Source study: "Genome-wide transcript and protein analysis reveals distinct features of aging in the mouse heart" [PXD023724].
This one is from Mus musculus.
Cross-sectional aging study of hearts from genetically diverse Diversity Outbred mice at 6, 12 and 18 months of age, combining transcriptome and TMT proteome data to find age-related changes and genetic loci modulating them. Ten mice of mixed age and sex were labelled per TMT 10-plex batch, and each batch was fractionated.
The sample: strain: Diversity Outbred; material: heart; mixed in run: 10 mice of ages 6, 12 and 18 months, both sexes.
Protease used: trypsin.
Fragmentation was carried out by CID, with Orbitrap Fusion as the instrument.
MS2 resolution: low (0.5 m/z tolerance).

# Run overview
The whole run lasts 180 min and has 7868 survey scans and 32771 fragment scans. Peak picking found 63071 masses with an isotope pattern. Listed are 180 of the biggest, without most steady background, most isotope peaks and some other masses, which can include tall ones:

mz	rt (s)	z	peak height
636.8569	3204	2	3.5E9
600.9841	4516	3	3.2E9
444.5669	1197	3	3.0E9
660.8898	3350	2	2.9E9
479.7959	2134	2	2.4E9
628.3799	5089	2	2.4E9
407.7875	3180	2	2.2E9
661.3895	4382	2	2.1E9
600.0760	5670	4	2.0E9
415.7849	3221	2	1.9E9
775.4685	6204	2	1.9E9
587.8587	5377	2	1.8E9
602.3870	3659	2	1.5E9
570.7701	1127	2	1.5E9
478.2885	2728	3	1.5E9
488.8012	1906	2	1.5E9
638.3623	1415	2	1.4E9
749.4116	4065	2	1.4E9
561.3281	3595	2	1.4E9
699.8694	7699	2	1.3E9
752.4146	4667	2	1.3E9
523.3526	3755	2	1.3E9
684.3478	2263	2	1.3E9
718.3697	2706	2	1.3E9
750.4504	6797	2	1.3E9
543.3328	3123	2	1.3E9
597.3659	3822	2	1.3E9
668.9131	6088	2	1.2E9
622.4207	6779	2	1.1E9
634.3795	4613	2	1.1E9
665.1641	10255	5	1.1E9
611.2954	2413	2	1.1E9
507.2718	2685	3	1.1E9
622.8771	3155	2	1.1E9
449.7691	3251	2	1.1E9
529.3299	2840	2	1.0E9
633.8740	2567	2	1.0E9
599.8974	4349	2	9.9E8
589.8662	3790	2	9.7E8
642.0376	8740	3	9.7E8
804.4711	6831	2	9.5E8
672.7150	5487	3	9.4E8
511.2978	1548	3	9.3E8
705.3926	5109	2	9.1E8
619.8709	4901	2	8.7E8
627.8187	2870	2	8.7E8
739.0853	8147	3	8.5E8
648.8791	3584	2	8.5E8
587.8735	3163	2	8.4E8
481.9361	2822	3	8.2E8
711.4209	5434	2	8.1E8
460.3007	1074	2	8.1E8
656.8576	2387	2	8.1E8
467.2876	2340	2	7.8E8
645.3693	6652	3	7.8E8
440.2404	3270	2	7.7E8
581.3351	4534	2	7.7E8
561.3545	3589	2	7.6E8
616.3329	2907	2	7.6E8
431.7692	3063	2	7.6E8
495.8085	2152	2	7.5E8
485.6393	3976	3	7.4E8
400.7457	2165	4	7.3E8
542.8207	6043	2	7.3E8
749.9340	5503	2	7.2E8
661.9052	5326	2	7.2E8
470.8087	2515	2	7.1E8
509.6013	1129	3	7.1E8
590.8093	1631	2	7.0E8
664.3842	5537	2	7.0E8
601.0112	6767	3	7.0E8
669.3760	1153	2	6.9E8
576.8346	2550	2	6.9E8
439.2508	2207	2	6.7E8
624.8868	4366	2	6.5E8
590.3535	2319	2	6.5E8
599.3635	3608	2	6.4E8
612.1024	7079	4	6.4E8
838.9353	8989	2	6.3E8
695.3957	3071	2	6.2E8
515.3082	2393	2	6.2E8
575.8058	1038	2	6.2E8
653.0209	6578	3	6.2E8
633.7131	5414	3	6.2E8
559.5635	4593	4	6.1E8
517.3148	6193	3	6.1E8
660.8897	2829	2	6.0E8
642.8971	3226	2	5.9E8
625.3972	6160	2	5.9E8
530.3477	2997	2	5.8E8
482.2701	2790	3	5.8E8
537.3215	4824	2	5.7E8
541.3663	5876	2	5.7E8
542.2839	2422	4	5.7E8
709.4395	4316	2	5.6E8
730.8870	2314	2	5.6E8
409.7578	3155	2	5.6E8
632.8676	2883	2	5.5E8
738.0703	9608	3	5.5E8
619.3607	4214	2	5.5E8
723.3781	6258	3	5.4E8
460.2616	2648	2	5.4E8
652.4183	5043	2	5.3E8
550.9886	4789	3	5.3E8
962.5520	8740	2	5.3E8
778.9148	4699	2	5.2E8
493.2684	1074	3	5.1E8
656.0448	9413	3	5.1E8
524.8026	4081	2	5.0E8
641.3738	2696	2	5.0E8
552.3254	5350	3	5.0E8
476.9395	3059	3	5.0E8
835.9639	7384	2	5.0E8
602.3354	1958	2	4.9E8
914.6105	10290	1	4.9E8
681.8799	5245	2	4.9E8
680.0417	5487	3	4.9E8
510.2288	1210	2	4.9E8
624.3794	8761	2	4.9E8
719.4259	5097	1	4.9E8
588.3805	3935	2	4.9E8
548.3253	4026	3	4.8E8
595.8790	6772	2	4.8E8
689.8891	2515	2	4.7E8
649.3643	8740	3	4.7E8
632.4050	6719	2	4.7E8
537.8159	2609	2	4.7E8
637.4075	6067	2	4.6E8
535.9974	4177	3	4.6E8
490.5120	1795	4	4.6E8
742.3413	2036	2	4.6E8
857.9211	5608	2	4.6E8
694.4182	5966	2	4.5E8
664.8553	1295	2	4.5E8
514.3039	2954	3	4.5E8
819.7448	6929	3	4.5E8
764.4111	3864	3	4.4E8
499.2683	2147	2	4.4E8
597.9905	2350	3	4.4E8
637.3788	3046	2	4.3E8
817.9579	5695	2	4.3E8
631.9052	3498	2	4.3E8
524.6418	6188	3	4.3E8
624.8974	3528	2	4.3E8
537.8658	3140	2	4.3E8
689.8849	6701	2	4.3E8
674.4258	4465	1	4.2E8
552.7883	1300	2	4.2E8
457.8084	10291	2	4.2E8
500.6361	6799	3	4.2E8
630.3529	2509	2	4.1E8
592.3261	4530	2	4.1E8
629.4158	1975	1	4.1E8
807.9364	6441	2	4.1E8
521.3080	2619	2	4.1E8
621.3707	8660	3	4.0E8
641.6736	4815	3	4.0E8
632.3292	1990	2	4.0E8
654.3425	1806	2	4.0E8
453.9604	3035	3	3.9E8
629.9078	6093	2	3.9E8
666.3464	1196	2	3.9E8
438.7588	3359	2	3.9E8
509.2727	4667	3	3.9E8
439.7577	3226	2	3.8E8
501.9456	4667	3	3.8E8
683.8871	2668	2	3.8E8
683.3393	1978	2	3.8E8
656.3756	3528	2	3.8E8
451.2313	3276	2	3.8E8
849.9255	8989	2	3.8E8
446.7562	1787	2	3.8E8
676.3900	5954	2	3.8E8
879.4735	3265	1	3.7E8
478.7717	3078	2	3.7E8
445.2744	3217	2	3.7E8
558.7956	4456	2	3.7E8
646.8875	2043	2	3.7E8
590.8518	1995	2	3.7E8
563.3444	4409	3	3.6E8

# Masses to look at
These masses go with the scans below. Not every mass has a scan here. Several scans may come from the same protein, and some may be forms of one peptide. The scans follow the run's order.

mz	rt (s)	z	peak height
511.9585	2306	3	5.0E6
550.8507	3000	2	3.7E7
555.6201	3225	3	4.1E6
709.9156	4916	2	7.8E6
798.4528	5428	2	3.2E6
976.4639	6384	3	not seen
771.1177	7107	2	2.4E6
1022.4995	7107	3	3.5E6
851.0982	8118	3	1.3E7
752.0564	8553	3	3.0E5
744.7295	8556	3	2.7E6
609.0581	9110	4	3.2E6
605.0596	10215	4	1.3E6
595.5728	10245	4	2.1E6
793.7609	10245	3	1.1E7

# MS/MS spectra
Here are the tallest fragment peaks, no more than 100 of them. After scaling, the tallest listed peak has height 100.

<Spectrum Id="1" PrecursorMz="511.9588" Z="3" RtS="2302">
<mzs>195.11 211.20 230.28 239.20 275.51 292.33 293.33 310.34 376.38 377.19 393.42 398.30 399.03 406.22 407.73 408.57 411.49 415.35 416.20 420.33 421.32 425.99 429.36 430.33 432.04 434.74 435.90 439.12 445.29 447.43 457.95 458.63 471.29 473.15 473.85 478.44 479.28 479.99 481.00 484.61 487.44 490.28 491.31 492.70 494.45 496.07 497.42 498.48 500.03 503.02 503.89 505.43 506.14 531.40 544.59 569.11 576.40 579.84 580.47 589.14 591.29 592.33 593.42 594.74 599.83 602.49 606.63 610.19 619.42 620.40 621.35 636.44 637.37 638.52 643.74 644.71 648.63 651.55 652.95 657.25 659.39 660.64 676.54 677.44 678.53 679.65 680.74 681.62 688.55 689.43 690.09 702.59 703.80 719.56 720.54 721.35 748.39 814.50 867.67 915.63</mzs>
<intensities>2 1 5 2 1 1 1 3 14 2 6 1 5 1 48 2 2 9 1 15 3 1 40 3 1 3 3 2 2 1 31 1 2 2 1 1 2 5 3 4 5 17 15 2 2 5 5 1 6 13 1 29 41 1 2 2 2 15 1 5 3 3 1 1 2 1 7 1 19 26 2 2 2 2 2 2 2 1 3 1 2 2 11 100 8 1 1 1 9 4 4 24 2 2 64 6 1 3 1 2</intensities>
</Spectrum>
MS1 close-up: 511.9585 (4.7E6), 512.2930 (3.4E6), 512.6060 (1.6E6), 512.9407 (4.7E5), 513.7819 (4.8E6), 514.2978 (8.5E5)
Plausible peptides:
* [TMT6plex]-YIITHGDEK[TMT6plex], 0.99
Protein: Myosin regulatory light chain 2, atrial isoform (Myl7, Q9QVP4)
Interpreted peaks: 376.38 (y1), 377.19 (y1 13C), 393.42 (b1), 407.73 (y5++), 420.33 (b5-H2O++), 429.36 (b5++), 457.95 (b6++), 487.44 (y2-H2O), 505.43 (y2), 506.14 (precursor-H2O+++), 579.84 (b8++), 619.42 (b3), 620.40 (y3), 621.35 (y3 13C), 659.39 (y4-H2O), 677.44 (y4), 678.53 (y4 13C), 702.59 (b4-H2O), 720.54 (b4), 721.35 (b4 13C), 814.50 (y5)

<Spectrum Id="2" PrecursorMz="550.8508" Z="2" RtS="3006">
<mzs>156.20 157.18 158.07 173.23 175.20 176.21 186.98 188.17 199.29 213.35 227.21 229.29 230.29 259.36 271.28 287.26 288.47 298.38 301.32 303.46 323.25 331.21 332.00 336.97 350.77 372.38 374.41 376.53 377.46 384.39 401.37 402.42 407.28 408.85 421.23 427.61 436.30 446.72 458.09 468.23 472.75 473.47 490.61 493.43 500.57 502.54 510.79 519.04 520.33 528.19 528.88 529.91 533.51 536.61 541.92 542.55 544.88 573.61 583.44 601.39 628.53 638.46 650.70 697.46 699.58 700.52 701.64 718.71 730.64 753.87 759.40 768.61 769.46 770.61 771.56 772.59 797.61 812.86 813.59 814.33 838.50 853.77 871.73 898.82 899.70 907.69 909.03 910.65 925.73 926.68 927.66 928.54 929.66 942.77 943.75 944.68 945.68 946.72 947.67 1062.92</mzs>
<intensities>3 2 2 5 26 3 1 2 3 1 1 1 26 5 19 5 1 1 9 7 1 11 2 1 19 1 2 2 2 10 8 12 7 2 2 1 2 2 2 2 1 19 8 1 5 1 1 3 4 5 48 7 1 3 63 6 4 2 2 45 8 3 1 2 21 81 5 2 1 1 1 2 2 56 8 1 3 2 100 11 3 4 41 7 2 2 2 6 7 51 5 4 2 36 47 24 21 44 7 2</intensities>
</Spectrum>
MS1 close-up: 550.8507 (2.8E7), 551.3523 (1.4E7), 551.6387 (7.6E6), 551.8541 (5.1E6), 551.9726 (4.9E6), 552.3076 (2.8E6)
Plausible peptides:
* [TMT6plex]-TAAQVLIR, 0.99
Protein: aldose reductase (Akr1b10, Q8BIV6)
Interpreted peaks: 175.20 (y1), 271.28 (y2-NH3), 303.46 (a1), 331.21 (b1), 384.39 (y3-NH3 or b2-H2O), 401.37 (y3), 402.42 (b2), 473.47 (b3), 500.57 (y4), 541.92 (precursor-H2O++), 601.39 (b4), 628.53 (y5), 699.58 (y6), 700.52 (b5), 701.64 (b5 13C), 770.61 (y7), 771.56 (y7 13C), 813.59 (b6), 926.68 (b7), 927.66 (b7 13C)

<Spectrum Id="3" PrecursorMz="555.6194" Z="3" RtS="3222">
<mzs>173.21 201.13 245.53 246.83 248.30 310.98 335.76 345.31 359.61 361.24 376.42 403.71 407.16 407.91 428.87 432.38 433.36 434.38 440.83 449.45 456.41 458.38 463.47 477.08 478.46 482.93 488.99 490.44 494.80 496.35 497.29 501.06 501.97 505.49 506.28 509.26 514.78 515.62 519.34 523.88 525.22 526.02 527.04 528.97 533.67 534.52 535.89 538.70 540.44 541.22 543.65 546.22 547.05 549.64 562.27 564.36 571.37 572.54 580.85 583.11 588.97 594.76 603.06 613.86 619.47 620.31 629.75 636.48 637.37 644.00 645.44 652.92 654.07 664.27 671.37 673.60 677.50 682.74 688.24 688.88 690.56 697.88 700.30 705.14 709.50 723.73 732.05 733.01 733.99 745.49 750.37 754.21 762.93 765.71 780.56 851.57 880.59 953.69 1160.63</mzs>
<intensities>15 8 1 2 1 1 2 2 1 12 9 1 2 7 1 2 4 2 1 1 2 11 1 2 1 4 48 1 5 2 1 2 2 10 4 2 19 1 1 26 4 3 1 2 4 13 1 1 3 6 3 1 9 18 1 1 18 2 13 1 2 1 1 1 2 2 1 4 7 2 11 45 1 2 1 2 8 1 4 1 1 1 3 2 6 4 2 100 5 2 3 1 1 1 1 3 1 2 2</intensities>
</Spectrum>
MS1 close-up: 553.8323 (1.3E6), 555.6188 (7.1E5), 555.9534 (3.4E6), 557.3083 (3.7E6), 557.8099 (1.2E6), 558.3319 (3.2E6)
Against scan 1, the neutral mass is about 130.98 Da heavier. Shared peaks include scan 1's y1, y2, y4 and y5++. Shifted by that mass, divided by the ion's charge: scan 1's b3 to 750.37 (b6 here), b4 to 851.57 (b7 here), b5++ to 494.80 (b8++ here), b8++ to 645.44 (b11++ here).
Plausible peptides:
* SLC[Carbamidomethyl]YIITHGDEK[TMT6plex], 0.99
Protein: Myosin regulatory light chain 2, atrial isoform (Myl7, Q9QVP4)
Interpreted peaks: 173.21 (a2), 201.13 (b2), 361.24 (b3), 376.42 (y1), 407.91 (y5++), 458.38 (y6++), 488.99 (y10+++), 494.80 (b8++), 505.49 (y2), 549.64 (precursor-H2O+++), 571.37 (y8++), 580.85 (b10++), 636.48 (b11-H2O++), 637.37 (b5), 645.44 (b11++), 652.92 (y9++), 677.50 (y4), 733.01 (y10++), 750.37 (b6), 851.57 (b7), 1160.63 (b10)

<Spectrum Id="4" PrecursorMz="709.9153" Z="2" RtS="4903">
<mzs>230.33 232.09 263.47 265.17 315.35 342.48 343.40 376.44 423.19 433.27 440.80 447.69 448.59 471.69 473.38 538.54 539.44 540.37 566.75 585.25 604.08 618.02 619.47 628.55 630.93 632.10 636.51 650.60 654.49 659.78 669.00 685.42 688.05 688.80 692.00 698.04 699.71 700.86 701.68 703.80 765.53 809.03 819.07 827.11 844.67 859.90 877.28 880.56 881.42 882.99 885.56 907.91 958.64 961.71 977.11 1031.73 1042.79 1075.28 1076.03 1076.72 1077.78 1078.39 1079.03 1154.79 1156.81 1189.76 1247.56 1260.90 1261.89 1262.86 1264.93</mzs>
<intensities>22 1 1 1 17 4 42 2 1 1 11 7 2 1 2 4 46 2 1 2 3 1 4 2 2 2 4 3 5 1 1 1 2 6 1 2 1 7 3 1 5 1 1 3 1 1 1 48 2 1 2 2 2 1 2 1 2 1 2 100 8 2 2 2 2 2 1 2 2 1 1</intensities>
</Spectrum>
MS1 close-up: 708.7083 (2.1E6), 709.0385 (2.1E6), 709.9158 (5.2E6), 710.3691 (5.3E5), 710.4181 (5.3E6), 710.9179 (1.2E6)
Plausible peptides:
* [TMT6plex]-IPVPEDK[TMT6plex]Y, 0.98
Protein: ATP synthase peripheral stalk subunit d, mitochondrial (Atp5pd, Q9DCX2)
Interpreted peaks: 315.35 (a1), 343.40 (b1), 440.80 (y5++), 539.44 (y2 or b3), 636.51 (b4), 654.49 (y3), 880.56 (y5), 881.42 (y5 13C), 1076.72 (y7), 1077.78 (y7 13C)

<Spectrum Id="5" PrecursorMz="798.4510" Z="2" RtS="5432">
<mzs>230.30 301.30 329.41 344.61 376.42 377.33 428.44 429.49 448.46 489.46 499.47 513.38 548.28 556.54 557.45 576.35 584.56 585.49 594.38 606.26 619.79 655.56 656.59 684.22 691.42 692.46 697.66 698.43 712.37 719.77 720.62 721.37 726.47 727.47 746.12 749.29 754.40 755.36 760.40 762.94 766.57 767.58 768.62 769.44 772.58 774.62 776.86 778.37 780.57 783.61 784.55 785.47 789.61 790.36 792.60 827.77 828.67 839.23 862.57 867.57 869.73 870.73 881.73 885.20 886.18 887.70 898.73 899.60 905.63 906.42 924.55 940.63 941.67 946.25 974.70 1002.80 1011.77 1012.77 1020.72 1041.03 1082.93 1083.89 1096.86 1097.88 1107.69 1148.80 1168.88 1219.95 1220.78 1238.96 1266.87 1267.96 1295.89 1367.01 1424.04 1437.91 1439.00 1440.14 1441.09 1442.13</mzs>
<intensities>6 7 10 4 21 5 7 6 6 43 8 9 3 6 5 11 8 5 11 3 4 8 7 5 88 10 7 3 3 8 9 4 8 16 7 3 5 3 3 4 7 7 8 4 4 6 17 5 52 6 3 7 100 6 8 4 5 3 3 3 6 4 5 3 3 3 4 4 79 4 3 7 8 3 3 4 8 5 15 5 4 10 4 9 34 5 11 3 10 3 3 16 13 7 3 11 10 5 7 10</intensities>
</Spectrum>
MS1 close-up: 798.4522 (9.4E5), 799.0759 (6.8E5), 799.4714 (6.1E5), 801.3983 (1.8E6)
Plausible peptides:
* [TMT6plex]-AFQN[Deamidated]TLSDLK[TMT6plex], 0.90
Protein: aldose reductase (Akr1b10, Q8BIV6)
Interpreted peaks: 301.30 (b1), 376.42 (y1), 377.33 (y1 13C), 448.46 (b2), 489.46 (y2), 576.35 (b3), 691.42 (b4 or y4), 774.62 (b5-H2O), 789.61 (precursor-H2O++), 792.60 (b5), 905.63 (y6), 974.70 (b7-H2O), 1020.72 (y7), 1107.69 (b8), 1148.80 (y8), 1220.78 (b9), 1295.89 (y9)

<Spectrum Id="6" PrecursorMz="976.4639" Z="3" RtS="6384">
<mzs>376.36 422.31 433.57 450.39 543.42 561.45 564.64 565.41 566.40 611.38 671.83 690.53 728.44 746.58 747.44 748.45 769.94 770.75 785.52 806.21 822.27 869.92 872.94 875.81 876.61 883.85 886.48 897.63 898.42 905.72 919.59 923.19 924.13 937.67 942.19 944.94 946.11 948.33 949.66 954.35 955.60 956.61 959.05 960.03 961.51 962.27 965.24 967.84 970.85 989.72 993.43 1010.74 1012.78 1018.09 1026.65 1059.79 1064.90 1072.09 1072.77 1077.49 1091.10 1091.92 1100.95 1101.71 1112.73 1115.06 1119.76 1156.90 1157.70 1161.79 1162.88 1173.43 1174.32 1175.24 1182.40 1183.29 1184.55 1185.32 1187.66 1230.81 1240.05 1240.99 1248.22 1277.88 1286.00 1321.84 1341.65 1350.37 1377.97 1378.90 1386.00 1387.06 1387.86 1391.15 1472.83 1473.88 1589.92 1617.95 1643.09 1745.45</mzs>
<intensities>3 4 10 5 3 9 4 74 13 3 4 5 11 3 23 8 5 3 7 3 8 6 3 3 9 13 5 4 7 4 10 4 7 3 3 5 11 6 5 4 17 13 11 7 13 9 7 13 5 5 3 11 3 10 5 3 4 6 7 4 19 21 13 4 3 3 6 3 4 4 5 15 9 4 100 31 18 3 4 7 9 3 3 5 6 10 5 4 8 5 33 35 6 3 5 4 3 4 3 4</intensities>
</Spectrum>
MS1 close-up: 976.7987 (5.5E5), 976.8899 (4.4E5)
Plausible peptides:
* [TMT6plex]-GYDYGPQFQGIC[Carbamidomethyl]EATLEGEQGK[TMT6plex] and a sodium ion in place of a proton (+21.982 Da), position not fixed by the fragments, 0.90
Protein: Fatty acid synthase (Fasn, P19096)
Interpreted peaks: 376.36 (y1), 422.31 (a2), 433.57 (y2), 450.39 (b2), 543.42 (y3-H2O), 561.45 (y3), 565.41 (b3), 566.40 (b3 13C), 690.53 (y4), 728.44 (b4 or b11++), 747.44 (y5), 748.45 (y5 13C), 785.52 (b5), 898.42 (y6), 959.05 (b15++), 1010.74 (b7), 1072.09 (y17++), 1091.10 (b17++), 1100.95 (y18++), 1112.73 (y8), 1119.76 (b18++), 1157.70 (b8), 1173.43 (y19-H2O++), 1182.40 (y19++), 1240.05 (y20++), 1248.22 (b20++), 1472.83 (y11), 1473.88 (y11 13C)

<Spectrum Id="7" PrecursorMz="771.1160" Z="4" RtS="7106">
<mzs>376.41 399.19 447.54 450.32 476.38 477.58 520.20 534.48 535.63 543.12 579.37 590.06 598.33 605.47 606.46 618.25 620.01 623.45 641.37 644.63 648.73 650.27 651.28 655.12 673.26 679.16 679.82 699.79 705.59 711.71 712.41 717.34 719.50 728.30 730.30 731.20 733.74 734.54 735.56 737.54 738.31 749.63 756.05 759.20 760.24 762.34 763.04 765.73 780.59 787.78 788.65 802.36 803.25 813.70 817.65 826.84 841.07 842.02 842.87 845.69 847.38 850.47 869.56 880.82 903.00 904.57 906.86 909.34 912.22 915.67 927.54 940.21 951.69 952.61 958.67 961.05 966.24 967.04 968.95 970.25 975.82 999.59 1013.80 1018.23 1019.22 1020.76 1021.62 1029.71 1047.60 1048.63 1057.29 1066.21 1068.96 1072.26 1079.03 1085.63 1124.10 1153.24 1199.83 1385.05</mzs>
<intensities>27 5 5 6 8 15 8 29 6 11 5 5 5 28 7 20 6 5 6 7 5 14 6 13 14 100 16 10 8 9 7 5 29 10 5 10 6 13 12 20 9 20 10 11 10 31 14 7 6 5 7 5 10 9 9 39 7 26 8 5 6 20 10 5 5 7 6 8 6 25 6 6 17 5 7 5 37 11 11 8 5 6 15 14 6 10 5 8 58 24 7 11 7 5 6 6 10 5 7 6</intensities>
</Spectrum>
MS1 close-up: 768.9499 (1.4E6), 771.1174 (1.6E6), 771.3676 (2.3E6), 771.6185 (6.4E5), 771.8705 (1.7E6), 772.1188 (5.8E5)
Plausible peptides:
* [TMT6plex]-GYEASVDSLTFGAVTGPDPSEEAGTK[TMT6plex] with a calcium ion in place of two protons (+37.947 Da) (unlocalised), 0.90
Protein: Protein-glutamine gamma-glutamyltransferase 2 (Tgm2, P21981)
Interpreted peaks: 376.41 (y1), 450.32 (b2), 477.58 (y2), 534.48 (y3), 535.63 (y3 13C), 579.37 (b3), 605.47 (y4), 606.46 (y4 13C), 650.27 (b4), 651.28 (b4 13C), 719.50 (b5-H2O), 734.54 (y5), 737.54 (b5), 813.70 (y14++), 842.02 (y15++), 915.67 (y16++), 951.69 (b7), 952.61 (b7 13C), 966.24 (y17++), 1047.60 (b19++), 1066.21 (y19++), 1085.63 (y8)

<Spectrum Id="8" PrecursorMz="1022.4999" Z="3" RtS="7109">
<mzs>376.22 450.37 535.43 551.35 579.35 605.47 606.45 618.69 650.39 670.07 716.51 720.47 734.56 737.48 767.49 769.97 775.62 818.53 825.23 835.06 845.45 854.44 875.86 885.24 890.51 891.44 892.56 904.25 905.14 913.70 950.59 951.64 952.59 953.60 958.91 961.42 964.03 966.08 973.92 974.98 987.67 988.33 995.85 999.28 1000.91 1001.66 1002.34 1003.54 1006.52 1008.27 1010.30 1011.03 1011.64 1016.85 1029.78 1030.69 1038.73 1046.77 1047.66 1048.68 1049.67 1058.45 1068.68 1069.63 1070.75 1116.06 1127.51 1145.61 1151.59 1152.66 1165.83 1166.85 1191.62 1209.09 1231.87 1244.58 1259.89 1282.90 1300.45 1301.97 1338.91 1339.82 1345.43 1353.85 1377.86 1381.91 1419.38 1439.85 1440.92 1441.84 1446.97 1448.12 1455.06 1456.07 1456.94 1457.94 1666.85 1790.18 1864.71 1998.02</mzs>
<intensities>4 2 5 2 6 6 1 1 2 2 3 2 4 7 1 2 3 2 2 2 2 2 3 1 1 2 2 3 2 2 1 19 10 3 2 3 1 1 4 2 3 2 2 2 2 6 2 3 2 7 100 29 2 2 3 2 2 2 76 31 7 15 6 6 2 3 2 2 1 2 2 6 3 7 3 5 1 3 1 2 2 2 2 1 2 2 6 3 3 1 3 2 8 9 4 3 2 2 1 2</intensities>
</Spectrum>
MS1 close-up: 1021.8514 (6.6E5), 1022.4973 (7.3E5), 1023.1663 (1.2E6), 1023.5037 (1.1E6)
Relative to scan 7, this peptide measures about 15.96 Da lighter. Shared peaks include that scan's b3, b4, b5, b7, b19++, y1, y4 and y5. Shifted by that mass, divided by the ion's charge: scan 7's y19++ to 1058.45.
Plausible peptides:
* [TMT6plex]-GYEASVDSLTFGAVTGPDPSEEAGTK[TMT6plex] + a sodium ion in place of a proton (+21.982 Da) (site open), 0.90
Protein: Protein-glutamine gamma-glutamyltransferase 2 (Tgm2, P21981)
Interpreted peaks: 376.22 (y1), 450.37 (b2), 535.43 (y8++), 579.35 (b3), 605.47 (y4), 606.45 (y4 13C), 650.39 (b4), 716.51 (y5-H2O), 734.56 (y5), 737.48 (b5), 951.64 (b7), 952.59 (b7 13C), 999.28 (b18++), 1047.66 (b19++), 1058.45 (y19++), 1166.85 (b21++), 1439.85 (y12)

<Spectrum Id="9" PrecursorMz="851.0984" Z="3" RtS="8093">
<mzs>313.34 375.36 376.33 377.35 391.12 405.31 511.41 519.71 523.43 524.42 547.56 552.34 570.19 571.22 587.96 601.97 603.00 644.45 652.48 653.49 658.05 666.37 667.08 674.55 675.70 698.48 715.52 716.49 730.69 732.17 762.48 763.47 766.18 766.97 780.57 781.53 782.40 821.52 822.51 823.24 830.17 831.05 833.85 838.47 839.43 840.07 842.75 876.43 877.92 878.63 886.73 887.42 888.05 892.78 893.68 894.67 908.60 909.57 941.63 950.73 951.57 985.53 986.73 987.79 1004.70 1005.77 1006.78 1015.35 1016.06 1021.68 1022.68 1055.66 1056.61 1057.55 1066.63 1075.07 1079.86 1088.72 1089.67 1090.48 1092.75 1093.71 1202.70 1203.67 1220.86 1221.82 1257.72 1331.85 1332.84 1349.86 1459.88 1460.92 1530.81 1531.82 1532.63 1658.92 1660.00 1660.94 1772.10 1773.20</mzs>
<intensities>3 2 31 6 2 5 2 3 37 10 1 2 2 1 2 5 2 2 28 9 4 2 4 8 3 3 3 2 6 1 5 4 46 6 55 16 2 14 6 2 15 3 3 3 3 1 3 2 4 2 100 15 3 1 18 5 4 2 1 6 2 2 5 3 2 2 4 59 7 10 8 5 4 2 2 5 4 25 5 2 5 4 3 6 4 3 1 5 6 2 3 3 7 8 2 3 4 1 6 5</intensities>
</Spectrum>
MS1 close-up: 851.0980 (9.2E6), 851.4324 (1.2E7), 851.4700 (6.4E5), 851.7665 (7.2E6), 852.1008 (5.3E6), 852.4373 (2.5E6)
Plausible peptides:
* [TMT6plex]-GSSNVFSM[Oxidation]FEQAQIQEFK[TMT6plex], 0.99
Protein: Myosin regulatory light chain 2, atrial isoform (Myl7, Q9QVP4)
Interpreted peaks: 376.33 (y1), 377.35 (y1 13C), 523.43 (y2), 524.42 (y2 13C), 652.48 (y3), 653.49 (y3 13C), 674.55 (b5), 762.48 (y4-H2O), 766.18 (b12++), 780.57 (y4), 781.53 (y4 13C), 821.52 (b6), 830.17 (b13++), 886.73 (b14++), 893.68 (y5), 894.67 (y5 13C), 908.60 (b7), 909.57 (b7 13C), 950.73 (b15++), 1004.70 (y6-NH3), 1015.35 (b16++), 1021.68 (y6), 1022.68 (y6 13C), 1055.66 (b8), 1056.61 (b8 13C), 1088.72 (b17++), 1092.75 (y7), 1093.71 (y7 13C), 1202.70 (b9), 1220.86 (y8), 1221.82 (y8 13C), 1349.86 (y9), 1459.88 (b11), 1460.92 (b11 13C), 1530.81 (b12), 1531.82 (b12 13C), 1658.92 (b13)

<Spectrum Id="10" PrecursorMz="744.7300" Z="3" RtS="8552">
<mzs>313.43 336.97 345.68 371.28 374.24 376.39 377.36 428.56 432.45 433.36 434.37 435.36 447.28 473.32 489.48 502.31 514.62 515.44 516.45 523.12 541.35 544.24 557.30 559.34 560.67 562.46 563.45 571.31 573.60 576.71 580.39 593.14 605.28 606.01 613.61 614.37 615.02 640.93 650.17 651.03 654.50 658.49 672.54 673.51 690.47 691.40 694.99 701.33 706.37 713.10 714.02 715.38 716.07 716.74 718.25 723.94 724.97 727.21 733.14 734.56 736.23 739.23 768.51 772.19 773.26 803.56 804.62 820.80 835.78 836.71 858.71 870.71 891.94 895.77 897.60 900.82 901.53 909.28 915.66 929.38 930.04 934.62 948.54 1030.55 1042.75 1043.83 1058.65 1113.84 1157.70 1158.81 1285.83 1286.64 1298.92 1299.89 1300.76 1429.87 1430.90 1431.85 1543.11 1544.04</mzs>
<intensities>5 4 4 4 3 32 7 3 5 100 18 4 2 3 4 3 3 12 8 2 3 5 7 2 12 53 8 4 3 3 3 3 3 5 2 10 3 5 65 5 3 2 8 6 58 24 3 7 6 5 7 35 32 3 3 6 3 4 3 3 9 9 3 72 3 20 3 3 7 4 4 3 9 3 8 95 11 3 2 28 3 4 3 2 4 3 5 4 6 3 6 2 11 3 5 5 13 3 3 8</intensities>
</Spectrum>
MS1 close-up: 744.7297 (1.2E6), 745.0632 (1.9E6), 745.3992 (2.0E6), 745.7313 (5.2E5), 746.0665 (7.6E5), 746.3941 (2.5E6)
Plausible peptides:
* [TMT6plex]-VSVPEEELDAMLQEGK[TMT6plex], 0.99
Protein: Myosin regulatory light chain 2, atrial isoform (Myl7, Q9QVP4)
Interpreted peaks: 376.39 (y1), 377.36 (y1 13C), 433.36 (y2), 434.37 (y2 13C), 515.44 (b3), 560.67 (y8++), 562.46 (y3), 563.45 (y3 13C), 614.37 (b9++), 650.17 (b10++), 690.47 (y4), 691.40 (y4 13C), 715.38 (b11++), 739.23 (precursor-H2O+++), 772.19 (b12++), 803.56 (y5), 804.62 (y5 13C), 870.71 (b6), 891.94 (b14-H2O++ or b14-NH3++), 900.82 (b14++), 929.38 (b15++), 934.62 (y6), 1298.92 (b10), 1299.89 (b10 13C), 1429.87 (b11)

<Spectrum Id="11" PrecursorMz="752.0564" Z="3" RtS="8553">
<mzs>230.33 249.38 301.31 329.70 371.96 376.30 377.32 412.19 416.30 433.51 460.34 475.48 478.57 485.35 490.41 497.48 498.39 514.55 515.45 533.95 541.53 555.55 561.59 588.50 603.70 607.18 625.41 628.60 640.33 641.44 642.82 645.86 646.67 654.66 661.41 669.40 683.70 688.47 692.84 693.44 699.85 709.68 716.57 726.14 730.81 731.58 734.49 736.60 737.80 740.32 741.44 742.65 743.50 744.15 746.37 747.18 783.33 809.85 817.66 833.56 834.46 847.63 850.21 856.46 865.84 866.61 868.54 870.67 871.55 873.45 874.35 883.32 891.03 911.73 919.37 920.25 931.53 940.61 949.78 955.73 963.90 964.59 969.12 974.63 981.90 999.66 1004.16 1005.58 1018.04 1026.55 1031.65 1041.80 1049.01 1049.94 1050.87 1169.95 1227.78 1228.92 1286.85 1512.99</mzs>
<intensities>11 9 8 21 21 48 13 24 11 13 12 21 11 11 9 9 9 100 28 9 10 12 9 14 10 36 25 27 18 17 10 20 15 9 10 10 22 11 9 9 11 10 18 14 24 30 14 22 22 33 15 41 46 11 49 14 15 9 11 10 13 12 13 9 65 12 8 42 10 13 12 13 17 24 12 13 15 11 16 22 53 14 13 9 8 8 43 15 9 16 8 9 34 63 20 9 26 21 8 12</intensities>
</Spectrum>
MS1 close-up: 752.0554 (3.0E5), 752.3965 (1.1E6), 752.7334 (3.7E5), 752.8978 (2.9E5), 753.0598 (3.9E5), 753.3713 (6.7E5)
Plausible peptides:
* [TMT6plex]-VSVPEEELDAMLQEGK[TMT6plex] + a sodium ion in place of a proton (+21.982 Da) (site open), 0.90
Protein: Myosin regulatory light chain 2, atrial isoform (Myl7, Q9QVP4)
Interpreted peaks: 301.31 (a1), 376.30 (y1), 377.32 (y1 13C), 416.30 (b2), 433.51 (y2), 497.48 (b3-H2O), 514.55 (y7++), 628.60 (y9++), 746.37 (precursor-H2O+++), 870.67 (b6 or y13++), 920.25 (y14++), 963.90 (y15++), 999.66 (b7), 1227.78 (b9), 1228.92 (b9 13C)

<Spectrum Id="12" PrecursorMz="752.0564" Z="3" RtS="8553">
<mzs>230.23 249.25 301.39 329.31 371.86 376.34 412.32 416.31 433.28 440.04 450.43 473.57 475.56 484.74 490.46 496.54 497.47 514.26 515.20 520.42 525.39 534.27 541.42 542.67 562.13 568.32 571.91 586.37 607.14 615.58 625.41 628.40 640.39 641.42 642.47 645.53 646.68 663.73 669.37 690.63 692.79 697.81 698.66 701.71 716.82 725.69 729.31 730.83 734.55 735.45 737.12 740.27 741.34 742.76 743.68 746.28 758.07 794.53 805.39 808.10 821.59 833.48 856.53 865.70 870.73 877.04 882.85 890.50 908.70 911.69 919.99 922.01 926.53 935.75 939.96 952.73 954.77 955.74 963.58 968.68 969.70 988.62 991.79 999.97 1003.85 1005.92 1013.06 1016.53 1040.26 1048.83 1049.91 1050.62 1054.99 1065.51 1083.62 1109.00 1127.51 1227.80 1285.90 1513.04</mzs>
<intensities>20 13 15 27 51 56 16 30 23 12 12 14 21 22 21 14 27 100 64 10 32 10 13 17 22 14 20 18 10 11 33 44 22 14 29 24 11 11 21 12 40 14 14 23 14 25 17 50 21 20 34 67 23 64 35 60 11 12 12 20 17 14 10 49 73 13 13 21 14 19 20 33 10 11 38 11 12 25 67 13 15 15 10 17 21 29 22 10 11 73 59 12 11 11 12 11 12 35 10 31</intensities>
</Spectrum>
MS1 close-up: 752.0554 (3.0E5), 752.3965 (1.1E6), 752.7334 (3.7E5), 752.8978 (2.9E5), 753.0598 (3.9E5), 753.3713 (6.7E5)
The same precursor as scan 11 and at about the same time. A modification may sit on another residue here, which would move the fragments between the two sites. Shared peaks include scan 11's b2, y1, y2, y9++, y14++ and y15++.
Plausible peptides:
* [TMT6plex]-VSVPEEELDAMLQEGK[TMT6plex], carrying a sodium ion in place of a proton (+21.982 Da) at an undetermined site, 0.90
Protein: Myosin regulatory light chain 2, atrial isoform (Myl7, Q9QVP4)
Interpreted peaks: 329.31 (b1), 376.34 (y1), 416.31 (b2), 433.28 (y2), 571.91 (y8++), 625.41 (b9++), 628.40 (y9++), 690.63 (y4), 692.79 (y10++), 746.28 (precursor-H2O+++), 870.73 (y13++), 919.99 (y14++), 939.96 (b15++), 963.58 (y15++), 988.62 (y7-NH3)

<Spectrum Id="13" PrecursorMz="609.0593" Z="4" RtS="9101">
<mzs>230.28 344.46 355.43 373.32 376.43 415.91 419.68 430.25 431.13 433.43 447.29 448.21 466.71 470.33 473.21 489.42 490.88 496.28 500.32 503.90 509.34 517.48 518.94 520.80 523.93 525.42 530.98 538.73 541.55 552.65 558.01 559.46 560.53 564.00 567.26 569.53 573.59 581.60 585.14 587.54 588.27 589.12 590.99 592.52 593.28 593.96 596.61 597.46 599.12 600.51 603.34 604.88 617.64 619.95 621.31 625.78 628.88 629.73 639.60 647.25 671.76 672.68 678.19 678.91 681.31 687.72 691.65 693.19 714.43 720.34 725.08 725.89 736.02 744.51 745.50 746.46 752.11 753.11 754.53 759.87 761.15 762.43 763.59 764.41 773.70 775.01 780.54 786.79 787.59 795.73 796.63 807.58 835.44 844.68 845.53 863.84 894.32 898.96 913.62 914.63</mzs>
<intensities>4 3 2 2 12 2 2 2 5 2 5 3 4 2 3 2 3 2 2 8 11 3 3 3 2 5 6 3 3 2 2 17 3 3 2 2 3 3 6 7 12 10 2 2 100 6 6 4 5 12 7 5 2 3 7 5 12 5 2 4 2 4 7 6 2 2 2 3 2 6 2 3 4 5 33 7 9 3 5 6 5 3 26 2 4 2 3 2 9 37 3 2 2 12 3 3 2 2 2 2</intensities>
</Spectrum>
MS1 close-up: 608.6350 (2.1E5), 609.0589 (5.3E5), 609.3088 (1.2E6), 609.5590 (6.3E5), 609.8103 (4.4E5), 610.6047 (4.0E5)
Plausible peptides:
* [TMT6plex]-TIDWVSFVEVM[Oxidation]PQNQK[TMT6plex] and a potassium ion in place of a proton (+37.956 Da), position not fixed by the fragments, 0.55
* [TMT6plex]-TIDWVSFVEVMP[Oxidation]QNQK[TMT6plex] and a potassium ion in place of a proton (+37.956 Da), position not fixed by the fragments, 0.35
The doubt is over which residue is modified.
Protein: ATP synthase peripheral stalk subunit d, mitochondrial (Atp5pd, Q9DCX2)
Interpreted peaks (best match): 376.43 (y1), 559.46 (b3), 560.53 (b3 13C), 600.51 (y3-H2O), 628.88 (y8++), 745.50 (b4), 752.11 (y10++), 795.73 (y11++), 844.68 (b12++ or b5)

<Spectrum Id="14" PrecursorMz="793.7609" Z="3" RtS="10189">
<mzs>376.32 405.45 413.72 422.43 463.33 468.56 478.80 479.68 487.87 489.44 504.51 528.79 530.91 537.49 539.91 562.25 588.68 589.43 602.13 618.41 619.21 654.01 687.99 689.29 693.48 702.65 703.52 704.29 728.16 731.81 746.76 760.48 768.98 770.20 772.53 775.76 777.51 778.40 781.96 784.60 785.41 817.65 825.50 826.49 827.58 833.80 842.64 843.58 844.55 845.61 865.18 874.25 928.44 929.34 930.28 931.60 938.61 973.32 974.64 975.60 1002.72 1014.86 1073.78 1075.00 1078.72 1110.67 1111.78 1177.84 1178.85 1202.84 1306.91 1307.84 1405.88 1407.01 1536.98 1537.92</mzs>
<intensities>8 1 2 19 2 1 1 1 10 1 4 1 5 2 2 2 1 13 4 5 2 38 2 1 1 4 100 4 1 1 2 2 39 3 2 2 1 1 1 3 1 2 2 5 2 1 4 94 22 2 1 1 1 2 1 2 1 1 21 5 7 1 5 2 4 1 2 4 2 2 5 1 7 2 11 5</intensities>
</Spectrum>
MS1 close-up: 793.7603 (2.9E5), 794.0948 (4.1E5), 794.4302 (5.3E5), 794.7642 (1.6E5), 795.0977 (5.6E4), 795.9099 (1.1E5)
Plausible peptides:
* [TMT6plex]-TIDWVSFVEVMPQNQK[TMT6plex], 0.99
Protein: ATP synthase peripheral stalk subunit d, mitochondrial (Atp5pd, Q9DCX2)
Interpreted peaks: 376.32 (y1), 422.43 (y5++), 487.87 (y6++), 504.51 (y2), 589.43 (b8++), 602.13 (y8++), 618.41 (y3), 654.01 (b9++), 703.52 (b10++), 843.58 (y5), 931.60 (b6), 974.64 (y6), 975.60 (y6 13C), 1002.72 (b15++), 1073.78 (y7), 1078.72 (b7), 1177.84 (b8), 1178.85 (b8 13C), 1202.84 (y8), 1306.91 (b9), 1307.84 (b9 13C), 1405.88 (b10), 1407.01 (b10 13C), 1536.98 (b11), 1537.92 (b11 13C)

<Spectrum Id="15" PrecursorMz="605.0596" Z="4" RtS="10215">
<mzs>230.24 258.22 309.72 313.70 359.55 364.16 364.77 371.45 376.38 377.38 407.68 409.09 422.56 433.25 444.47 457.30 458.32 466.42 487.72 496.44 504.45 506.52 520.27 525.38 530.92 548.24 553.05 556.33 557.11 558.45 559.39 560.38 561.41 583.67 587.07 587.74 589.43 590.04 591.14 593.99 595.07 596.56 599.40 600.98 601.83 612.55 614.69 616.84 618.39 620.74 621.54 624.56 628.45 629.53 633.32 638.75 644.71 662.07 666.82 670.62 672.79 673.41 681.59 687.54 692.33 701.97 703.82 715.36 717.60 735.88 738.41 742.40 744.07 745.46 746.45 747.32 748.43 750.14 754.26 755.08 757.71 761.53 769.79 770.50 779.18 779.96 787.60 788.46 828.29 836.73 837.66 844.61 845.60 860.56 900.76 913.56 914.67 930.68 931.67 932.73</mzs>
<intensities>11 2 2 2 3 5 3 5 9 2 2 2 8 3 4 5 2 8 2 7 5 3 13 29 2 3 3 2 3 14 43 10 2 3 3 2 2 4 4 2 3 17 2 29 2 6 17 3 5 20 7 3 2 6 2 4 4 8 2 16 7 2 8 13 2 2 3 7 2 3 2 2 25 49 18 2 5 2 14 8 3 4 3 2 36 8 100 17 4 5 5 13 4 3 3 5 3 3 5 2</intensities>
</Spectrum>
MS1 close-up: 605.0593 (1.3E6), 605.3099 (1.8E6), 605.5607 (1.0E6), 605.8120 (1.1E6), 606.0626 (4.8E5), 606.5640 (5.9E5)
Plausible peptides: none found

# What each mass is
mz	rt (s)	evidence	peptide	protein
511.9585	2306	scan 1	[TMT6plex]-YIITHGDEK[TMT6plex]	Myl7
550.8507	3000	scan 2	[TMT6plex]-TAAQVLIR	Akr1b10
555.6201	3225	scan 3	SLC[Carbamidomethyl]YIITHGDEK[TMT6plex]	Myl7
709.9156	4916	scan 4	[TMT6plex]-IPVPEDK[TMT6plex]Y	Atp5pd
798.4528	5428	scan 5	[TMT6plex]-AFQN[Deamidated]TLSDLK[TMT6plex]	Akr1b10
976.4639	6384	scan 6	[TMT6plex]-GYDYGPQFQGIC[Carbamidomethyl]EATLEGEQGK[TMT6plex] and a sodium ion in place of a proton (+21.982 Da), position not fixed by the fragments	Fasn
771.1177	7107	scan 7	[TMT6plex]-GYEASVDSLTFGAVTGPDPSEEAGTK[TMT6plex], carrying a calcium ion in place of two protons (+37.947 Da) at an undetermined site	Tgm2
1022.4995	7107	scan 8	[TMT6plex]-GYEASVDSLTFGAVTGPDPSEEAGTK[TMT6plex], carrying a sodium ion in place of a proton (+21.982 Da) at an undetermined site	Tgm2
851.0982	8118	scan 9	[TMT6plex]-GSSNVFSM[Oxidation]FEQAQIQEFK[TMT6plex]	Myl7
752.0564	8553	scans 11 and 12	[TMT6plex]-VSVPEEELDAMLQEGK[TMT6plex] with a sodium ion in place of a proton (+21.982 Da) (unlocalised)	Myl7
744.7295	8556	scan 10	[TMT6plex]-VSVPEEELDAMLQEGK[TMT6plex]	Myl7
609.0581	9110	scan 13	[TMT6plex]-TIDWVSFVEVM[Oxidation]PQNQK[TMT6plex] + a potassium ion in place of a proton (+37.956 Da) (site open) (site uncertain)	Atp5pd
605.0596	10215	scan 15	unknown	-
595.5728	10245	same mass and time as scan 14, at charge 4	[TMT6plex]-TIDWVSFVEVMPQNQK[TMT6plex]	Atp5pd
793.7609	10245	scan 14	[TMT6plex]-TIDWVSFVEVMPQNQK[TMT6plex]	Atp5pd

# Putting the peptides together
- Scans 1, 3, 9, 10, 11 and 12: 4 peptides of Myosin regulatory light chain 2, atrial isoform (Myl7, Q9QVP4). These scans cover residues 21-38, 67-82 and 162-173 of its 175 residues.
- Scans 2 and 5: 2 peptides of aldose reductase (Akr1b10, Q8BIV6). These scans cover residues 92-101 and 244-251 of its 316 residues.
- Scans 4, 13 and 14: 2 peptides of ATP synthase peripheral stalk subunit d, mitochondrial (Atp5pd, Q9DCX2). These scans cover residues 10-25 and 79-86 of its 161 residues.